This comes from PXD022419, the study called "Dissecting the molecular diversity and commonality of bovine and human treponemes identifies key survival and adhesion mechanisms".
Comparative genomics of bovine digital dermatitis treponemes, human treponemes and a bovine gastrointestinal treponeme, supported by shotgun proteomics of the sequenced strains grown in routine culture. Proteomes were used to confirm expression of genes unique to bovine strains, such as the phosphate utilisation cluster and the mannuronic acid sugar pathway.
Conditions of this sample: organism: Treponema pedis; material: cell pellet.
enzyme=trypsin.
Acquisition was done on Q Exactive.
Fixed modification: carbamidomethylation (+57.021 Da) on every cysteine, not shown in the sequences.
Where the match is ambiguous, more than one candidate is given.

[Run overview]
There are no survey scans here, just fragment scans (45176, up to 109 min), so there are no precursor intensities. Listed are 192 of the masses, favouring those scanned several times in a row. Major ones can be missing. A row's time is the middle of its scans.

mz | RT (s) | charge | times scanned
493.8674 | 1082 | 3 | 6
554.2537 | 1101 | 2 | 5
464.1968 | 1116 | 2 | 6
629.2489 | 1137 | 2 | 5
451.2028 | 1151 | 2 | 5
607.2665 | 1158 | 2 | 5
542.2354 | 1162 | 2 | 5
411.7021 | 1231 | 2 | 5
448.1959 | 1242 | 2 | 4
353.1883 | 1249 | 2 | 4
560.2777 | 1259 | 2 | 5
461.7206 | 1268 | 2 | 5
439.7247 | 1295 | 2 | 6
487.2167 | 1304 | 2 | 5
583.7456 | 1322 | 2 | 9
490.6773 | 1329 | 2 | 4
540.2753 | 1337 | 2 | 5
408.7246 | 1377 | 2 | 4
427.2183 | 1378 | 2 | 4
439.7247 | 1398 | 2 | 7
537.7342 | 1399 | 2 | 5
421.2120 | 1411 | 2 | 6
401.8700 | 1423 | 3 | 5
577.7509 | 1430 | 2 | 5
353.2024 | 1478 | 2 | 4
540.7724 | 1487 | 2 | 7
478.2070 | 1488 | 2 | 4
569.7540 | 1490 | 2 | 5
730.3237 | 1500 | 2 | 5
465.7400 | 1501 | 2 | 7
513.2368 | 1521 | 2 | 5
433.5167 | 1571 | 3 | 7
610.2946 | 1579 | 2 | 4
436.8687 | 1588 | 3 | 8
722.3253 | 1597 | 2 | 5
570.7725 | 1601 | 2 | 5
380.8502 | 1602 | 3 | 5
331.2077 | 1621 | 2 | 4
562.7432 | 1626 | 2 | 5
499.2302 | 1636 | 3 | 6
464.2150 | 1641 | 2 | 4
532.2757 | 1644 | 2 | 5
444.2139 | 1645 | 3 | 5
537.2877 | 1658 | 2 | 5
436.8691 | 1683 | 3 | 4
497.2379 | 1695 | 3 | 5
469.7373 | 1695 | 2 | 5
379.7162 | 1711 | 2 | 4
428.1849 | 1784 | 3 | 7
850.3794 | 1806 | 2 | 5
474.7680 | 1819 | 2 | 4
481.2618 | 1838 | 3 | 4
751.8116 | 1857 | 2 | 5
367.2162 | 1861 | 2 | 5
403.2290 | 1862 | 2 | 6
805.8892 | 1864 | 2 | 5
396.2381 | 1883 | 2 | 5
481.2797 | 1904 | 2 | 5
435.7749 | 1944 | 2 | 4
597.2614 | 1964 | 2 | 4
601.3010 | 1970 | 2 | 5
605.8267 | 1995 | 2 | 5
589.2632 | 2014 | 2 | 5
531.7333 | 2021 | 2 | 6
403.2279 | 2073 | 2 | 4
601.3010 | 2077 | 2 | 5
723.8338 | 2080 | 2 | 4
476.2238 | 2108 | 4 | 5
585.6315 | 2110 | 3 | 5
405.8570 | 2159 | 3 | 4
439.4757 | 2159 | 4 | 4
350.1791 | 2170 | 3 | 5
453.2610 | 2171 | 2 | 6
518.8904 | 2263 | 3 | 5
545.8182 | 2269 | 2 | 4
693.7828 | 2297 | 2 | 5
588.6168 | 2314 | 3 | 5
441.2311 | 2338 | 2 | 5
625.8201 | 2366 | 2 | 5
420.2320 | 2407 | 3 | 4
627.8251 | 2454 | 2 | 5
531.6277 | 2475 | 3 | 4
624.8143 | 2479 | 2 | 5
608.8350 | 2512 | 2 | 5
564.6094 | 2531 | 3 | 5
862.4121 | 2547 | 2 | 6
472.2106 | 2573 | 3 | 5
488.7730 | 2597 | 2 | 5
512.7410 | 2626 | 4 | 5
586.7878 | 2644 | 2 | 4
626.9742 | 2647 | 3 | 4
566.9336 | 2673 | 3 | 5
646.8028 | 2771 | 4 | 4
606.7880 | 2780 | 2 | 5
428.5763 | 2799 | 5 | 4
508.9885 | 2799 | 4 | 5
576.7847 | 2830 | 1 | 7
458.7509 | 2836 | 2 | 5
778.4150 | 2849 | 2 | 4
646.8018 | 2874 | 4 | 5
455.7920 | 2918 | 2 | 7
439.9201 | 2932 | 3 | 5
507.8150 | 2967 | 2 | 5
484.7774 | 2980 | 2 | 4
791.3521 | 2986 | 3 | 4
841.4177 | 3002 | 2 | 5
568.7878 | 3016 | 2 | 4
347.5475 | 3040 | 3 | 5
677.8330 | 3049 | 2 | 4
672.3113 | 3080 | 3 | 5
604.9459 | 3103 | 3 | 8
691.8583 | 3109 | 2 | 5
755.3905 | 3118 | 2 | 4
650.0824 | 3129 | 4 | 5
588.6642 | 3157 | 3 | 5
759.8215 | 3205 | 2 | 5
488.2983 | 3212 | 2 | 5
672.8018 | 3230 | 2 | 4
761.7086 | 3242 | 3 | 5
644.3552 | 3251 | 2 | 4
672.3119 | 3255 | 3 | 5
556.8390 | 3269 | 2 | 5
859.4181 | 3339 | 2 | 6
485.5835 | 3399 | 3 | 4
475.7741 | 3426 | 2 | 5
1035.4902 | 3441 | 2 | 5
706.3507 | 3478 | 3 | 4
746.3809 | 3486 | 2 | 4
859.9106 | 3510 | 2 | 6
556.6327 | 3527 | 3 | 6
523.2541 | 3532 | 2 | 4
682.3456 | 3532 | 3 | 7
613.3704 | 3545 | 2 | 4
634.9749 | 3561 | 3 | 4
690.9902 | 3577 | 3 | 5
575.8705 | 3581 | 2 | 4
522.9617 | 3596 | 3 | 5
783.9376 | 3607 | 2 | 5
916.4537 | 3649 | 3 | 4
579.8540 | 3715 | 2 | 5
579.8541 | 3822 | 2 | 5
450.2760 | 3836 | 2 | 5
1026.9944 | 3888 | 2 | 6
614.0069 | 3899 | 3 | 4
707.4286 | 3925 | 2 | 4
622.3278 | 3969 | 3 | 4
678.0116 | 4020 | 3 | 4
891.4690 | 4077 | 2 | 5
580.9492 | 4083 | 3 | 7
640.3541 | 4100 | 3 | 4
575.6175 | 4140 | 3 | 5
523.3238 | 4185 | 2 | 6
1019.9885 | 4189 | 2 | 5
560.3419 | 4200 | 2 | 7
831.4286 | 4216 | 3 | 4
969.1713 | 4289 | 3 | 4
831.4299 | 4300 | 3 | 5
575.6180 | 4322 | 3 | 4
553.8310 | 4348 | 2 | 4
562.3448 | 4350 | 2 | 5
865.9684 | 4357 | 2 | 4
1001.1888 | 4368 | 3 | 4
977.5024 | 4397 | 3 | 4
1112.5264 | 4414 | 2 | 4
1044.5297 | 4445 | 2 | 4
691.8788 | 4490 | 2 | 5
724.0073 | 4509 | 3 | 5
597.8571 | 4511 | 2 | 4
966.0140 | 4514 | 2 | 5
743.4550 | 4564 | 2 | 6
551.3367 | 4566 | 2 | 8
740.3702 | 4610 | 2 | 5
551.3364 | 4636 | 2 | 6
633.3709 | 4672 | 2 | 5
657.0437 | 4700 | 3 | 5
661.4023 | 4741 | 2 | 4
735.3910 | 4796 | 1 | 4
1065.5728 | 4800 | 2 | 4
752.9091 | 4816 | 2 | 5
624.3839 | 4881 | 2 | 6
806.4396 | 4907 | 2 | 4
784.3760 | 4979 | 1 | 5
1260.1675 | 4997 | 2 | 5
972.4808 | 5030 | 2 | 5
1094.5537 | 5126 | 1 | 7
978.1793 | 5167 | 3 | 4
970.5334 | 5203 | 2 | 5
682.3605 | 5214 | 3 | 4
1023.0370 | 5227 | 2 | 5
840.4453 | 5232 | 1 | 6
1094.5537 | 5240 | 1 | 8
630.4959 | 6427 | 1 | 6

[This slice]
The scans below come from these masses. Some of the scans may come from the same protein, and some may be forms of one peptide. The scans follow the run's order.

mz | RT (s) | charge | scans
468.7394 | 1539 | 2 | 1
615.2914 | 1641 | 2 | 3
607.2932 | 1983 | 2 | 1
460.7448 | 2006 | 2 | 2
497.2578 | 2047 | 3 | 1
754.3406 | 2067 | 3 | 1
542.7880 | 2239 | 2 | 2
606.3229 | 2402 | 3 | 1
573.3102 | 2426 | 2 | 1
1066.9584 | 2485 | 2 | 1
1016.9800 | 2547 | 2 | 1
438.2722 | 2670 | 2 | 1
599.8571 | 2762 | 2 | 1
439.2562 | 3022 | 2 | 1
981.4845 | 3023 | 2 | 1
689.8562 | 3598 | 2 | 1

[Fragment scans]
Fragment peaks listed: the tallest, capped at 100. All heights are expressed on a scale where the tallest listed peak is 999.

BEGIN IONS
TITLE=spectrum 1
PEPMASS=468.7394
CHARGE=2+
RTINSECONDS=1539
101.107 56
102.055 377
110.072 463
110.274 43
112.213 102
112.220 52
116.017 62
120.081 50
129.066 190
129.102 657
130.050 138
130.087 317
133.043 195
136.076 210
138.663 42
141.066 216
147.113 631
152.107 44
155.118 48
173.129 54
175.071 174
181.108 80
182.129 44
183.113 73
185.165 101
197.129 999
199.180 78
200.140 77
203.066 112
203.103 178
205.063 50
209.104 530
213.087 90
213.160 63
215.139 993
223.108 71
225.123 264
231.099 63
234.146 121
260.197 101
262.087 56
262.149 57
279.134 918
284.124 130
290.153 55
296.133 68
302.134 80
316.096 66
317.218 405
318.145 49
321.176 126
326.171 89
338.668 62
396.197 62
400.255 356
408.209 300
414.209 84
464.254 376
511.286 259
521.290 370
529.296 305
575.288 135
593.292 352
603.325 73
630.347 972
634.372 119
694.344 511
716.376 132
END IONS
Rank 1: ELTEM(ox)GLK, 0.99
Protein: Peptidase T (pepT, S5ZNZ6, Treponema pedis)
Ions assigned: 101.11 [immonium K]; 102.06 [a1]; 129.10 [y1-H2O]; 130.09 [y1-NH3]; 147.11 [y1]; 215.14 [a2]; 225.12 [b2-H2O]; 260.20 [y2]; 317.22 [y3]; 318.15 [M(ox)GL internal]; 326.17 [b3-H2O]; 338.67 [y6-H2O 2+]; 400.26 [y4-CH4SO]; 464.25 [y4]; 529.30 [y5-CH4SO]; 575.29 [y5-H2O]; 593.29 [y5]; 630.35 [y6-CH4SO]; 694.34 [y6]
Another precursor seems to contribute: DSVIISSSK, 2+, precursor 468.26. Ions: 203.07 [b2]; 234.15 [y2]; 302.13 [b3]; 321.18 [y3]; 408.21 [y4]; 521.29 [y5]

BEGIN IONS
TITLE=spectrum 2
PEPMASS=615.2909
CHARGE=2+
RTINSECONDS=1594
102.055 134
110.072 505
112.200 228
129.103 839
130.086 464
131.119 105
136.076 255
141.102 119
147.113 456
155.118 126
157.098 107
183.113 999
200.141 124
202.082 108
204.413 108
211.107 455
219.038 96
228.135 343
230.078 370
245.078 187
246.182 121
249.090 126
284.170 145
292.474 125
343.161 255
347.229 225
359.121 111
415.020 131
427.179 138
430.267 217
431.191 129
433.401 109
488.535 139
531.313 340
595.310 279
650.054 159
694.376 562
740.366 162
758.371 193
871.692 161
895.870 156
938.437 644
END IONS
Rank 1: LNDEYTM(ox)TVK, 0.99
Protein: Peptidase T (pepT, S5ZNZ6, Treponema pedis)
Ions assigned: 102.06 [immonium E]; 129.10 [y1-H2O]; 130.09 [y1-NH3]; 136.08 [immonium Y]; 147.11 [y1]; 200.14 [a2]; 211.11 [b2-NH3]; 228.14 [b2]; 246.18 [y2]; 343.16 [b3]; 347.23 [y3]; 359.12 [NDE internal]; 430.27 [y4-CH4SO]; 531.31 [y5-CH4SO]; 595.31 [y5]; 694.38 [y6-CH4SO]; 740.37 [y6-H2O]; 758.37 [y6]

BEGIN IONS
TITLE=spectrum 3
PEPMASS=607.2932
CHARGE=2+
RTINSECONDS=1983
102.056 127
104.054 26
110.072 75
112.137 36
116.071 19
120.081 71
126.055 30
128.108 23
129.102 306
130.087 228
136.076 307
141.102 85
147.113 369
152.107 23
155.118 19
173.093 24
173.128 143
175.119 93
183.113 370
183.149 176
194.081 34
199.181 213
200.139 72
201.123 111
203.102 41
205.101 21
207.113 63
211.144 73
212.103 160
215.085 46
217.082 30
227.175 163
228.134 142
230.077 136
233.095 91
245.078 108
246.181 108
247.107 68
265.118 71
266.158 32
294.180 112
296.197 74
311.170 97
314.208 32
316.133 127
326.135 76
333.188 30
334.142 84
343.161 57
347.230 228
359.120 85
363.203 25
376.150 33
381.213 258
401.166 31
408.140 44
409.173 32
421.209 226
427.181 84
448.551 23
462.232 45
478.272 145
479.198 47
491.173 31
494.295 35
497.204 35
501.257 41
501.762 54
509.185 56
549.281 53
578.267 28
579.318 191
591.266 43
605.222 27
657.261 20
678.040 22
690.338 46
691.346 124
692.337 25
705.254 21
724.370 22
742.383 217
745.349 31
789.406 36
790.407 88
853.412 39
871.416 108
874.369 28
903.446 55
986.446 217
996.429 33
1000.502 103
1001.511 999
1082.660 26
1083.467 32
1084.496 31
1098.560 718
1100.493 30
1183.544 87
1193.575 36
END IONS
Compared with scan 2, this peptide measures about 16.00 Da lighter. Recurring here: that scan's b2, b3, y1, y2 and y3. Shifted by that mass: that scan's y5 to 579.32, y6 to 742.38.
Rank 1: LNDEYTMTVK, 0.99
Protein: Peptidase T (pepT, S5ZNZ6, Treponema pedis)
Ions assigned: 102.06 [immonium E]; 104.05 [immonium M]; 129.10 [y1-H2O]; 130.09 [y1-NH3]; 136.08 [immonium Y]; 147.11 [y1]; 200.14 [a2]; 228.13 [b2]; 246.18 [y2]; 316.13 [TMT-H2O internal]; 326.14 [b3-NH3]; 334.14 [TMT internal]; 343.16 [b3]; 347.23 [y3]; 359.12 [NDE internal]; 408.14 [DEY internal]; 478.27 [y4]; 497.20 [YTMT internal]; 509.19 [DEYT internal]; 579.32 [y5]; 724.37 [y6-H2O]; 742.38 [y6]; 853.41 [y7-H2O]; 871.42 [y7]; 986.45 [y8]; 1083.47 [y9-NH3]; 1100.49 [y9]
Another precursor seems to contribute: LPPNVVEESAR, 2+, precursor 605.83. Ions: 175.12 [y1]; 211.14 [b2]; 333.19 [y3]; 462.23 [y4]; 690.34 [y6]; 789.41 [y7]; 1000.50 [y9]

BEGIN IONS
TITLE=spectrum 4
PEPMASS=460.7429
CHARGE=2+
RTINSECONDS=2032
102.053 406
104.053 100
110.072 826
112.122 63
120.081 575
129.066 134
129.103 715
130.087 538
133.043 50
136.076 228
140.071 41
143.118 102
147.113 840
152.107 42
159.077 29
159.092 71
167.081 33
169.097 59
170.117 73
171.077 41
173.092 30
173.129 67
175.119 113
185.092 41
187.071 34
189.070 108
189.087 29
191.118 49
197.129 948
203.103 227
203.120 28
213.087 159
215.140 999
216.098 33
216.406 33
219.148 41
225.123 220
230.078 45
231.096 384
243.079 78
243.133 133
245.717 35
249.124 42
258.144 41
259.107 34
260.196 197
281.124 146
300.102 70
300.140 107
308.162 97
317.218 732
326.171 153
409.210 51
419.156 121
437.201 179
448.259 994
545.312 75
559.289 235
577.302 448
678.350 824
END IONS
Against scan 1, this peptide measures about 15.99 Da lighter. The peaks in common include that scan's y1, y2 and y3. Moved by the same mass: that scan's y4 to 448.26, y5 to 577.30, y6 to 678.35.
Rank 1: ELTEMGLK, 0.99
Protein: Peptidase T (pepT, S5ZNZ6, Treponema pedis)
Ions assigned: 102.05 [a1]; 104.05 [immonium M]; 129.10 [y1-H2O]; 130.09 [y1-NH3]; 147.11 [y1]; 189.07 [MG internal]; 203.10 [TE-CO internal]; 213.09 [TE-H2O internal]; 215.14 [a2]; 225.12 [b2-H2O]; 231.10 [TE internal]; 243.13 [b2]; 260.20 [y2]; 317.22 [y3]; 326.17 [b3-H2O]; 419.16 [TEMG internal]; 448.26 [y4]; 559.29 [y5-H2O]; 577.30 [y5]; 678.35 [y6]

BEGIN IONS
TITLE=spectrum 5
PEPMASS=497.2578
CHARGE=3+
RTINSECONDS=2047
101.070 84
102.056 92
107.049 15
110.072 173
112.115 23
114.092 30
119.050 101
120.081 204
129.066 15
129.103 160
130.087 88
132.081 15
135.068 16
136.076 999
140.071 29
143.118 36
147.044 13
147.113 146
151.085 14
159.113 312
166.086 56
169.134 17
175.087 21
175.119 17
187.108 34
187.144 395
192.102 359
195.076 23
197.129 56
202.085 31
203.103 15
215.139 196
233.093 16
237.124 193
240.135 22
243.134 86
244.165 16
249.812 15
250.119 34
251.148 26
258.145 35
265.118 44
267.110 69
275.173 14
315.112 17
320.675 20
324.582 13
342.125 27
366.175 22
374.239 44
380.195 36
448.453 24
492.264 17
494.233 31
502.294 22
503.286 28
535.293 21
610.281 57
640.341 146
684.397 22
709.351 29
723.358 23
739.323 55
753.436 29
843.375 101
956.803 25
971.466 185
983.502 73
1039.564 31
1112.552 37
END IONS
Rank 1: YTIETEIHEVQK, 0.99
Protein: RNA-binding protein KhpB N-terminal domain-containing protein (TPE_0573, S6A820, Treponema pedis)
Ions assigned: 101.07 [immonium Q]; 102.06 [immonium E]; 110.07 [immonium H]; 129.10 [y1-H2O]; 130.09 [y1-NH3]; 136.08 [immonium Y]; 147.11 [y1]; 237.12 [a2]; 258.15 [y2-NH3]; 265.12 [b2]; 275.17 [y2]; 320.68 [y5 2+]; 366.18 [HEV internal]; 374.24 [y3]; 380.20 [EIH internal]; 492.26 [y8 2+]; 494.23 [b8 2+]; 503.29 [y4]; 640.34 [y5]; 753.44 [y6]; 983.50 [y8]; 1112.55 [y9]

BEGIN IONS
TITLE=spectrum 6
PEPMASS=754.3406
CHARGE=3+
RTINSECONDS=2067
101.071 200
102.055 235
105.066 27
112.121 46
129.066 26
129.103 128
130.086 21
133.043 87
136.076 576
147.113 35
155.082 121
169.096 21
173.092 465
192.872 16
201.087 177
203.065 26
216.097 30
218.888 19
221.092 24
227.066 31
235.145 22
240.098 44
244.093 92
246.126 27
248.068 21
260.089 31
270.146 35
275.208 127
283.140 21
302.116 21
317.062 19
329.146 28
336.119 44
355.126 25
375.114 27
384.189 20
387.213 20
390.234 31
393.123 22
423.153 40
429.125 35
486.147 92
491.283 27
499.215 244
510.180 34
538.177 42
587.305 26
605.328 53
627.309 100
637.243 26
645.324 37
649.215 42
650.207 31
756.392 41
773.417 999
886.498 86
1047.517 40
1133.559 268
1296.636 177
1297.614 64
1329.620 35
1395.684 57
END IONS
Rank 1: AEQDSDGYVYSCLPANTDKK, 0.99
Protein: Peptidase T (pepT, S5ZNZ6, Treponema pedis)
Ions assigned: 101.07 [immonium Q]; 102.06 [immonium E]; 129.10 [y1-H2O]; 130.09 [y1-NH3]; 133.04 [immonium C(cam)]; 136.08 [immonium Y]; 147.11 [y1]; 169.10 [PA internal]; 173.09 [a2]; 201.09 [b2]; 203.07 [DS internal]; 216.10 [NT internal]; 221.09 [GY internal]; 244.09 [QD internal]; 248.07 [SC internal]; 260.09 [SDG internal]; 275.21 [y2]; 283.14 [PAN internal]; 329.15 [b3]; 336.12 [DGY internal]; 375.11 [DSDG internal]; 384.19 [PANT internal]; 387.21 [y7 2+]; 390.23 [y3]; 423.15 [SDGY internal]; 491.28 [y4]; 499.22 [PANTD internal]; 605.33 [y5]; 627.31 [PANTDK internal]; 756.39 [y7-NH3]; 773.42 [y7]; 886.50 [y8]; 1133.56 [y10]; 1296.64 [y11]; 1395.68 [y12]

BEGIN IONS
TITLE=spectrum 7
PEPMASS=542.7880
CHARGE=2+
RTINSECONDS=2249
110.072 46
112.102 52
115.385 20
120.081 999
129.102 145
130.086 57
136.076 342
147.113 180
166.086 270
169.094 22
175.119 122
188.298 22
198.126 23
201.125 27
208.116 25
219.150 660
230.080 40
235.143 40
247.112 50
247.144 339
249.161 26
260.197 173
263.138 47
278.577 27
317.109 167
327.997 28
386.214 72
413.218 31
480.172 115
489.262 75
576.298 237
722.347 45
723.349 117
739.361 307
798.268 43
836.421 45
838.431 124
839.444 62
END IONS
Rank 1: VFVYSGGDIK, 0.99
Protein: Peptidase T (pepT, S5ZNZ6, Treponema pedis)
Ions assigned: 120.08 [immonium F]; 129.10 [y1-H2O]; 130.09 [y1-NH3]; 136.08 [immonium Y]; 147.11 [y1]; 219.15 [a2]; 235.14 [VY-CO internal]; 247.14 [b2]; 260.20 [y2]; 263.14 [VY internal]; 317.11 [SGGD internal]; 489.26 [y5]; 576.30 [y6]; 739.36 [y7]; 838.43 [y8]

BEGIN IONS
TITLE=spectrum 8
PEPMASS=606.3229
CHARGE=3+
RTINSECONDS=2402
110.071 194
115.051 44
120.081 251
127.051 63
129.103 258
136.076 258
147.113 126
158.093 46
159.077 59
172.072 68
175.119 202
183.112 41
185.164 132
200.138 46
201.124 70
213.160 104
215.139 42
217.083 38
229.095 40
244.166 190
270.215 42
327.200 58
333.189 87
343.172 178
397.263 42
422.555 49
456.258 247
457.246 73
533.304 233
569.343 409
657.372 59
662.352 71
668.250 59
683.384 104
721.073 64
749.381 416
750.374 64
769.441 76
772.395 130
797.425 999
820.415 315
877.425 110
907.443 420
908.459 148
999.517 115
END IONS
Rank 1: RADIIGGNLSASESISAR, 0.99
Protein: RNA-binding protein KhpB N-terminal domain-containing protein (TPE_0573, S6A820, Treponema pedis)
Ions assigned: 115.05 [GG internal]; 158.09 [y1-NH3]; 159.08 [SA internal]; 172.07 [GN internal]; 175.12 [y1]; 183.11 [LS-H2O internal]; 201.12 [LS internal]; 217.08 [SE internal]; 229.10 [GGN internal]; 333.19 [y3]; 343.17 [b3]; 456.26 [b4]; 533.30 [y5]; 569.34 [b5]; 662.35 [y6]; 683.38 [b7]; 749.38 [y7]; 797.43 [b8]; 820.42 [y8]; 907.44 [y9]

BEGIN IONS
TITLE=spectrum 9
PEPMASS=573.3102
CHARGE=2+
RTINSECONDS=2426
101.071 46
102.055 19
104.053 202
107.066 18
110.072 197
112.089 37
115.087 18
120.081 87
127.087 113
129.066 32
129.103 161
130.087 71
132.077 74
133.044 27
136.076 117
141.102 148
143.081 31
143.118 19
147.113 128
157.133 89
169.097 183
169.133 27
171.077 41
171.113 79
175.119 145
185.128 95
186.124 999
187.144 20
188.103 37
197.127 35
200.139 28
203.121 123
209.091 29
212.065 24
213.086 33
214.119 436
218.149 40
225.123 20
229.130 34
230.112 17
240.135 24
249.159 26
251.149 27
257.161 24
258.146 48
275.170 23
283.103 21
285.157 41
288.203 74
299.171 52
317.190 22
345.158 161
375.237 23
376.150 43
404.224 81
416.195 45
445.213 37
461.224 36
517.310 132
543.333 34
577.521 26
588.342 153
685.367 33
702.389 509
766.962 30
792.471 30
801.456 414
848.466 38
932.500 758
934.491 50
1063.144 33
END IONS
Rank 1: NVMVNALSAAR, 0.99
Protein: Peptidase T (pepT, S5ZNZ6, Treponema pedis)
Ions assigned: 104.05 [immonium M]; 115.09 [AA-CO internal]; 143.08 [AA internal]; 157.13 [AL-CO internal]; 175.12 [y1]; 185.13 [AL internal]; 186.12 [a2]; 214.12 [b2]; 229.13 [y2-NH3]; 230.11 [SAA internal]; 285.16 [VNA internal]; 299.17 [NAL internal]; 317.19 [y3]; 345.16 [b3]; 404.22 [y4]; 416.20 [MVNA internal]; 517.31 [y5]; 588.34 [y6]; 685.37 [y7-NH3]; 702.39 [y7]; 801.46 [y8]; 932.50 [y9]

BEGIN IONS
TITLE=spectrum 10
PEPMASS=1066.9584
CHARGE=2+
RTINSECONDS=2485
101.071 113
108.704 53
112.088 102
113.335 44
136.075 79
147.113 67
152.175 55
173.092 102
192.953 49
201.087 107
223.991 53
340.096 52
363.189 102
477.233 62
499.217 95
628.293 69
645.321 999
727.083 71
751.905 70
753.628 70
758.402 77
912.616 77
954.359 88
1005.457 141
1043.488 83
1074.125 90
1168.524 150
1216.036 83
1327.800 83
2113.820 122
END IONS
Compared with scan 6, this peptide measures about 128.10 Da lighter. Recurring here: scan 6's b2 and y1. Moved by the same mass: that scan's y4 to 363.19 (y3 here), y5 to 477.23 (y4 here), y7 to 645.32 (y6 here), y8 to 758.40 (y7 here), y10 to 1005.46 (y9 here).
Rank 1: AEQDSDGYVYSCLPANTDK, 0.90
Protein: Peptidase T (pepT, S5ZNZ6, Treponema pedis)
Ions assigned: 101.07 [immonium Q]; 136.08 [immonium Y]; 147.11 [y1]; 173.09 [a2]; 201.09 [b2]; 363.19 [y3]; 477.23 [y4]; 499.22 [PANTD internal]; 628.29 [y6-NH3]; 645.32 [y6]; 758.40 [y7]; 1005.46 [y9]; 1168.52 [y10]

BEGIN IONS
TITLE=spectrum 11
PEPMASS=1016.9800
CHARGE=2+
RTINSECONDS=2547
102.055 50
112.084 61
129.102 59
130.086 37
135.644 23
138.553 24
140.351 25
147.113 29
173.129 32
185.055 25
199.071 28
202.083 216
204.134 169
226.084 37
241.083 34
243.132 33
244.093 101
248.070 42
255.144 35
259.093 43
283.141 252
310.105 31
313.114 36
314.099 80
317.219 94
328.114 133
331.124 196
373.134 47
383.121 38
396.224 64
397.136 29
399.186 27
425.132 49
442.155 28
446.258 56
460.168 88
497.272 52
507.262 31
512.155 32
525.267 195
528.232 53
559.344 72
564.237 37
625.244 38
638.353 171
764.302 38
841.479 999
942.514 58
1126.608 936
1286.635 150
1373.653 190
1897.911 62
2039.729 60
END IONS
Rank 1: SNEESLSCPSTPGQLELGK, 0.99
Protein: Peptidase T (pepT, S5ZNZ6, Treponema pedis)
Ions assigned: 102.06 [immonium E]; 129.10 [y1-H2O]; 130.09 [y1-NH3]; 147.11 [y1]; 185.06 [b2-NH3]; 202.08 [b2]; 204.13 [y2]; 226.08 [NE-H2O internal]; 241.08 [EE-H2O internal]; 243.13 [LE internal]; 244.09 [NE internal]; 248.07 [SC internal]; 259.09 [EE internal]; 283.14 [PGQ internal]; 313.11 [b3-H2O]; 314.10 [b3-NH3]; 317.22 [y3]; 331.12 [b3]; 373.13 [NEE internal]; 396.22 [PGQL internal]; 442.16 [b4-H2O]; 446.26 [y4]; 460.17 [b4]; 525.27 [PGQLE internal]; 559.34 [y5]; 638.35 [PGQLEL internal]; 841.48 [y8]; 942.51 [y9]; 1126.61 [y11]; 1286.64 [y12]; 1373.65 [y13]

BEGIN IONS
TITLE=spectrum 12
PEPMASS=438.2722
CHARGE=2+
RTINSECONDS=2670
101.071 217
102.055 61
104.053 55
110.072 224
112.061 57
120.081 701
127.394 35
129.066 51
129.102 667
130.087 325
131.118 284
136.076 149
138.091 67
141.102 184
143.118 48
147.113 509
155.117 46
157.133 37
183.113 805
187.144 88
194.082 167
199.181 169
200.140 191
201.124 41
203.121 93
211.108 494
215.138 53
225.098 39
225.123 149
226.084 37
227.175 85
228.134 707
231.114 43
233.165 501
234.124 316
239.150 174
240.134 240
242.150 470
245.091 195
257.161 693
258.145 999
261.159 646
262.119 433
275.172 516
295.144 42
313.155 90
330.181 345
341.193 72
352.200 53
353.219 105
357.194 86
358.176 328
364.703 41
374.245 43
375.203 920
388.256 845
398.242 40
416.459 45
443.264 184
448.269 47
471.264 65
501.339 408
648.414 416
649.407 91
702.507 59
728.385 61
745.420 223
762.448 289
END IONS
Rank 1: LNFLLQK, 0.99
Protein: RNA-binding protein KhpB N-terminal domain-containing protein (TPE_0573, S6A820, Treponema pedis)
Ions assigned: 101.07 [immonium Q]; 120.08 [immonium F]; 129.10 [y1-H2O]; 130.09 [y1-NH3]; 147.11 [y1]; 199.18 [LL-CO internal]; 200.14 [a2]; 211.11 [b2-NH3]; 227.18 [LL internal]; 228.13 [b2]; 233.17 [FL-CO internal]; 234.12 [NF-CO internal]; 242.15 [LQ internal]; 257.16 [y2-H2O]; 258.15 [y2-NH3]; 261.16 [FL internal]; 262.12 [NF internal]; 275.17 [y2]; 357.19 [b3-H2O]; 358.18 [b3-NH3]; 374.25 [FLL internal]; 375.20 [b3]; 388.26 [y3]; 471.26 [b4-NH3]; 501.34 [y4]; 648.41 [y5]; 745.42 [y6-NH3]; 762.45 [y6]

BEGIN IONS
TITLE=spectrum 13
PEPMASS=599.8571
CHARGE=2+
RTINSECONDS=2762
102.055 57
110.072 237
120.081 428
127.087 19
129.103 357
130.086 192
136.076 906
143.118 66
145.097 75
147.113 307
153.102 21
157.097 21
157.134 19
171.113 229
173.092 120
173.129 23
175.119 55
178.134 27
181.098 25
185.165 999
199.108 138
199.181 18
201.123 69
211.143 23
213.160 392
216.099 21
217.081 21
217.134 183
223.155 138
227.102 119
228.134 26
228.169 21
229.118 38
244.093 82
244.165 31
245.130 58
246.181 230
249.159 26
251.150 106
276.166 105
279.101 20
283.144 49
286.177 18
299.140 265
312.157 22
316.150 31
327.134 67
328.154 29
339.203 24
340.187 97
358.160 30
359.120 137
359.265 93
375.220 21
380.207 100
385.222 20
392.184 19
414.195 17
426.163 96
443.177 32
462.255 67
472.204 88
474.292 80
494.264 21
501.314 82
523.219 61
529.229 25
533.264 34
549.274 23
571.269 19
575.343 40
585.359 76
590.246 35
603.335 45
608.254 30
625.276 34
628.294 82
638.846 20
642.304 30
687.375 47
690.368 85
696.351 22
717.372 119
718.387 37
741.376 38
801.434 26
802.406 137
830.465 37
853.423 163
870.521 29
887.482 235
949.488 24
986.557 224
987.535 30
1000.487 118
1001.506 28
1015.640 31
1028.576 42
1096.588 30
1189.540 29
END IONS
Rank 1: VIVGINEDLVK, 0.99
Protein: RNA-binding protein KhpB N-terminal domain-containing protein (TPE_0573, S6A820, Treponema pedis)
Ions assigned: 102.06 [immonium E]; 129.10 [y1-H2O]; 130.09 [y1-NH3]; 147.11 [y1]; 185.17 [a2]; 213.16 [b2]; 228.17 [y2-H2O]; 246.18 [y2]; 358.16 [EDL internal]; 359.12 [NED internal]; 359.27 [y3]; 414.20 [GINE internal]; 472.20 [INED internal]; 474.29 [y4]; 603.34 [y5]; 717.37 [y6]; 830.47 [y7]; 887.48 [y8]; 986.56 [y9]
Another precursor seems to contribute: TALLDADVNLR, 2+, precursor 600.83. Ions: 173.09 [b2]; 175.12 [y1]; 286.18 [b3]; 501.31 [y4]; 687.38 [y6]; 802.41 [y7]; 1028.58 [y9]

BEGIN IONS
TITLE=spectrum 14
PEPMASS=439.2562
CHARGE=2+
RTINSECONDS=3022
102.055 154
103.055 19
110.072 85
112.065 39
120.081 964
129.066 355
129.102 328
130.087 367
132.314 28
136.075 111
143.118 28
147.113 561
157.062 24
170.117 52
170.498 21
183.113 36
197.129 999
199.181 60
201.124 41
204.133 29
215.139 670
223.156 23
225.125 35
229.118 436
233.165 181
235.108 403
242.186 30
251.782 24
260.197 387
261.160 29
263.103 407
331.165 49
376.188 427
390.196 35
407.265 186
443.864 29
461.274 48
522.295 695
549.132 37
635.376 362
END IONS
Rank 1: no confident match

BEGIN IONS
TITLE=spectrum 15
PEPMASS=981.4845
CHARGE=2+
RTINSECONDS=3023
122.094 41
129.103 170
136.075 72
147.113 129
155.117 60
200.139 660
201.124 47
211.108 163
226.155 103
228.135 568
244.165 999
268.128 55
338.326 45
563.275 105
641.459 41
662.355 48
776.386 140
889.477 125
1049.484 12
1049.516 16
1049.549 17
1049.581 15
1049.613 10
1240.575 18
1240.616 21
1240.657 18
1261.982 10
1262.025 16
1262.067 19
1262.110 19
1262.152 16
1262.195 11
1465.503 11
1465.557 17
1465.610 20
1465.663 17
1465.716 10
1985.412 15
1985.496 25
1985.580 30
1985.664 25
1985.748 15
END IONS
Rank 1: NLGSASGGNDTVLNVGFDPK, 0.90
Protein: RNA-binding protein KhpB N-terminal domain-containing protein (TPE_0573, S6A820, Treponema pedis)
Ions assigned: 129.10 [y1-H2O]; 147.11 [y1]; 200.14 [a2]; 201.12 [TV internal]; 211.11 [b2-NH3]; 226.16 [y2-H2O]; 228.14 [b2]; 244.17 [y2]; 268.13 [b3-NH3]; 563.28 [y5]; 662.36 [y6]; 776.39 [y7]; 889.48 [y8]

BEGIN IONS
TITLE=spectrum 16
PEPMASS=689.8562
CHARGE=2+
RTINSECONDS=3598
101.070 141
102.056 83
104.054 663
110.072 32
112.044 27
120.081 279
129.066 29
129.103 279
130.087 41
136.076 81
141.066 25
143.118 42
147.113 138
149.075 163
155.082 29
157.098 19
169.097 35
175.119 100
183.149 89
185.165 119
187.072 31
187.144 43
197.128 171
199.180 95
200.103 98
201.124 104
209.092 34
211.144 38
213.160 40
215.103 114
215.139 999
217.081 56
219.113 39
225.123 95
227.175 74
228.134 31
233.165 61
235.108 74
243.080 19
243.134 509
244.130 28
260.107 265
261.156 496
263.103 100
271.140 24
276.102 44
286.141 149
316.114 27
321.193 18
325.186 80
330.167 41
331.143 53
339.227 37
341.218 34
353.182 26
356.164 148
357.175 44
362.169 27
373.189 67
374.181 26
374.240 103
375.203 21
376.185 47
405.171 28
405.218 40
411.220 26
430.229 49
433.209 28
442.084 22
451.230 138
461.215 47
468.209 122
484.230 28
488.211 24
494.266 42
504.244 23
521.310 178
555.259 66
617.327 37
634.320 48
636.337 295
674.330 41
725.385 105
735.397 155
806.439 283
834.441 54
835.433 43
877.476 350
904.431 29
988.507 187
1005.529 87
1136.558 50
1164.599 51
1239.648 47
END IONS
Rank 1: ELMQAAVDFLNK, 0.99
Protein: Peptidase T (pepT, S5ZNZ6, Treponema pedis)
Ions assigned: 101.07 [immonium Q]; 102.06 [a1]; 104.05 [immonium M]; 120.08 [immonium F]; 129.10 [y1-H2O]; 130.09 [y1-NH3]; 147.11 [y1]; 200.10 [QA internal]; 215.10 [VD internal]; 215.14 [a2]; 225.12 [b2-H2O]; 228.13 [LN internal]; 235.11 [DF-CO internal]; 243.13 [b2]; 244.13 [y2-NH3]; 260.11 [MQ internal]; 261.16 [y2]; 263.10 [DF internal]; 271.14 [QAA internal]; 286.14 [AVD internal]; 331.14 [MQA internal]; 356.16 [b3-H2O]; 357.18 [AAVD internal]; 362.17 [VDF internal]; 373.19 [LMQ internal]; 374.18 [b3]; 374.24 [y3]; 375.20 [FLN internal]; 376.19 [DFL internal]; 430.23 [y8-H2O 2+]; 433.21 [AVDF internal]; 484.23 [b4-H2O]; 494.27 [y9-H2O 2+]; 521.31 [y4]; 555.26 [b5-H2O]; 636.34 [y5]; 735.40 [y6]; 806.44 [y7]; 877.48 [y8]; 988.51 [y9-NH3]; 1005.53 [y9]; 1136.56 [y10]

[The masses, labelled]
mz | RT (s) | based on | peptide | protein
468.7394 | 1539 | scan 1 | ELTEM(ox)GLK | pepT
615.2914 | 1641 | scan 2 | LNDEYTM(ox)TVK | pepT
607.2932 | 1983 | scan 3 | LNDEYTMTVK | pepT
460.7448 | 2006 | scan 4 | ELTEMGLK | pepT
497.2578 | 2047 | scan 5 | YTIETEIHEVQK | RNA-binding protein KhpB N-terminal domain-containing protein (S6A820)
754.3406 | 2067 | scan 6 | AEQDSDGYVYSCLPANTDKK | pepT
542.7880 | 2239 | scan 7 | VFVYSGGDIK | pepT
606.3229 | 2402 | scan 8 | RADIIGGNLSASESISAR | RNA-binding protein KhpB N-terminal domain-containing protein (S6A820)
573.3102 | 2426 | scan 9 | NVMVNALSAAR | pepT
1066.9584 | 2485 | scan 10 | AEQDSDGYVYSCLPANTDK | pepT
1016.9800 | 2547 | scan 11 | SNEESLSCPSTPGQLELGK | pepT
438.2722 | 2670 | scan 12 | LNFLLQK | RNA-binding protein KhpB N-terminal domain-containing protein (S6A820)
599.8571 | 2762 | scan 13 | VIVGINEDLVK | RNA-binding protein KhpB N-terminal domain-containing protein (S6A820)
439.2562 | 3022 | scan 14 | unlabelled | -
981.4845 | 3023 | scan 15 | NLGSASGGNDTVLNVGFDPK | RNA-binding protein KhpB N-terminal domain-containing protein (S6A820)
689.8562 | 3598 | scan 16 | ELMQAAVDFLNK | pepT

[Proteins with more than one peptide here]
- Scans 1, 2, 3, 4, 6, 7, 9, 10, 11 and 16: 8 peptides of Peptidase T (pepT, S5ZNZ6, Treponema pedis). These scans cover residues 26-44, 49-76, 101-120, 235-245 and 298-309 of its 410 residues.
- Scans 5, 8, 12, 13 and 15: 5 peptides of RNA-binding protein KhpB N-terminal domain-containing protein (TPE_0573, S6A820, Treponema pedis). These scans cover residues 219-229, 475-512, 517-523 and 567-578 of its 656 residues.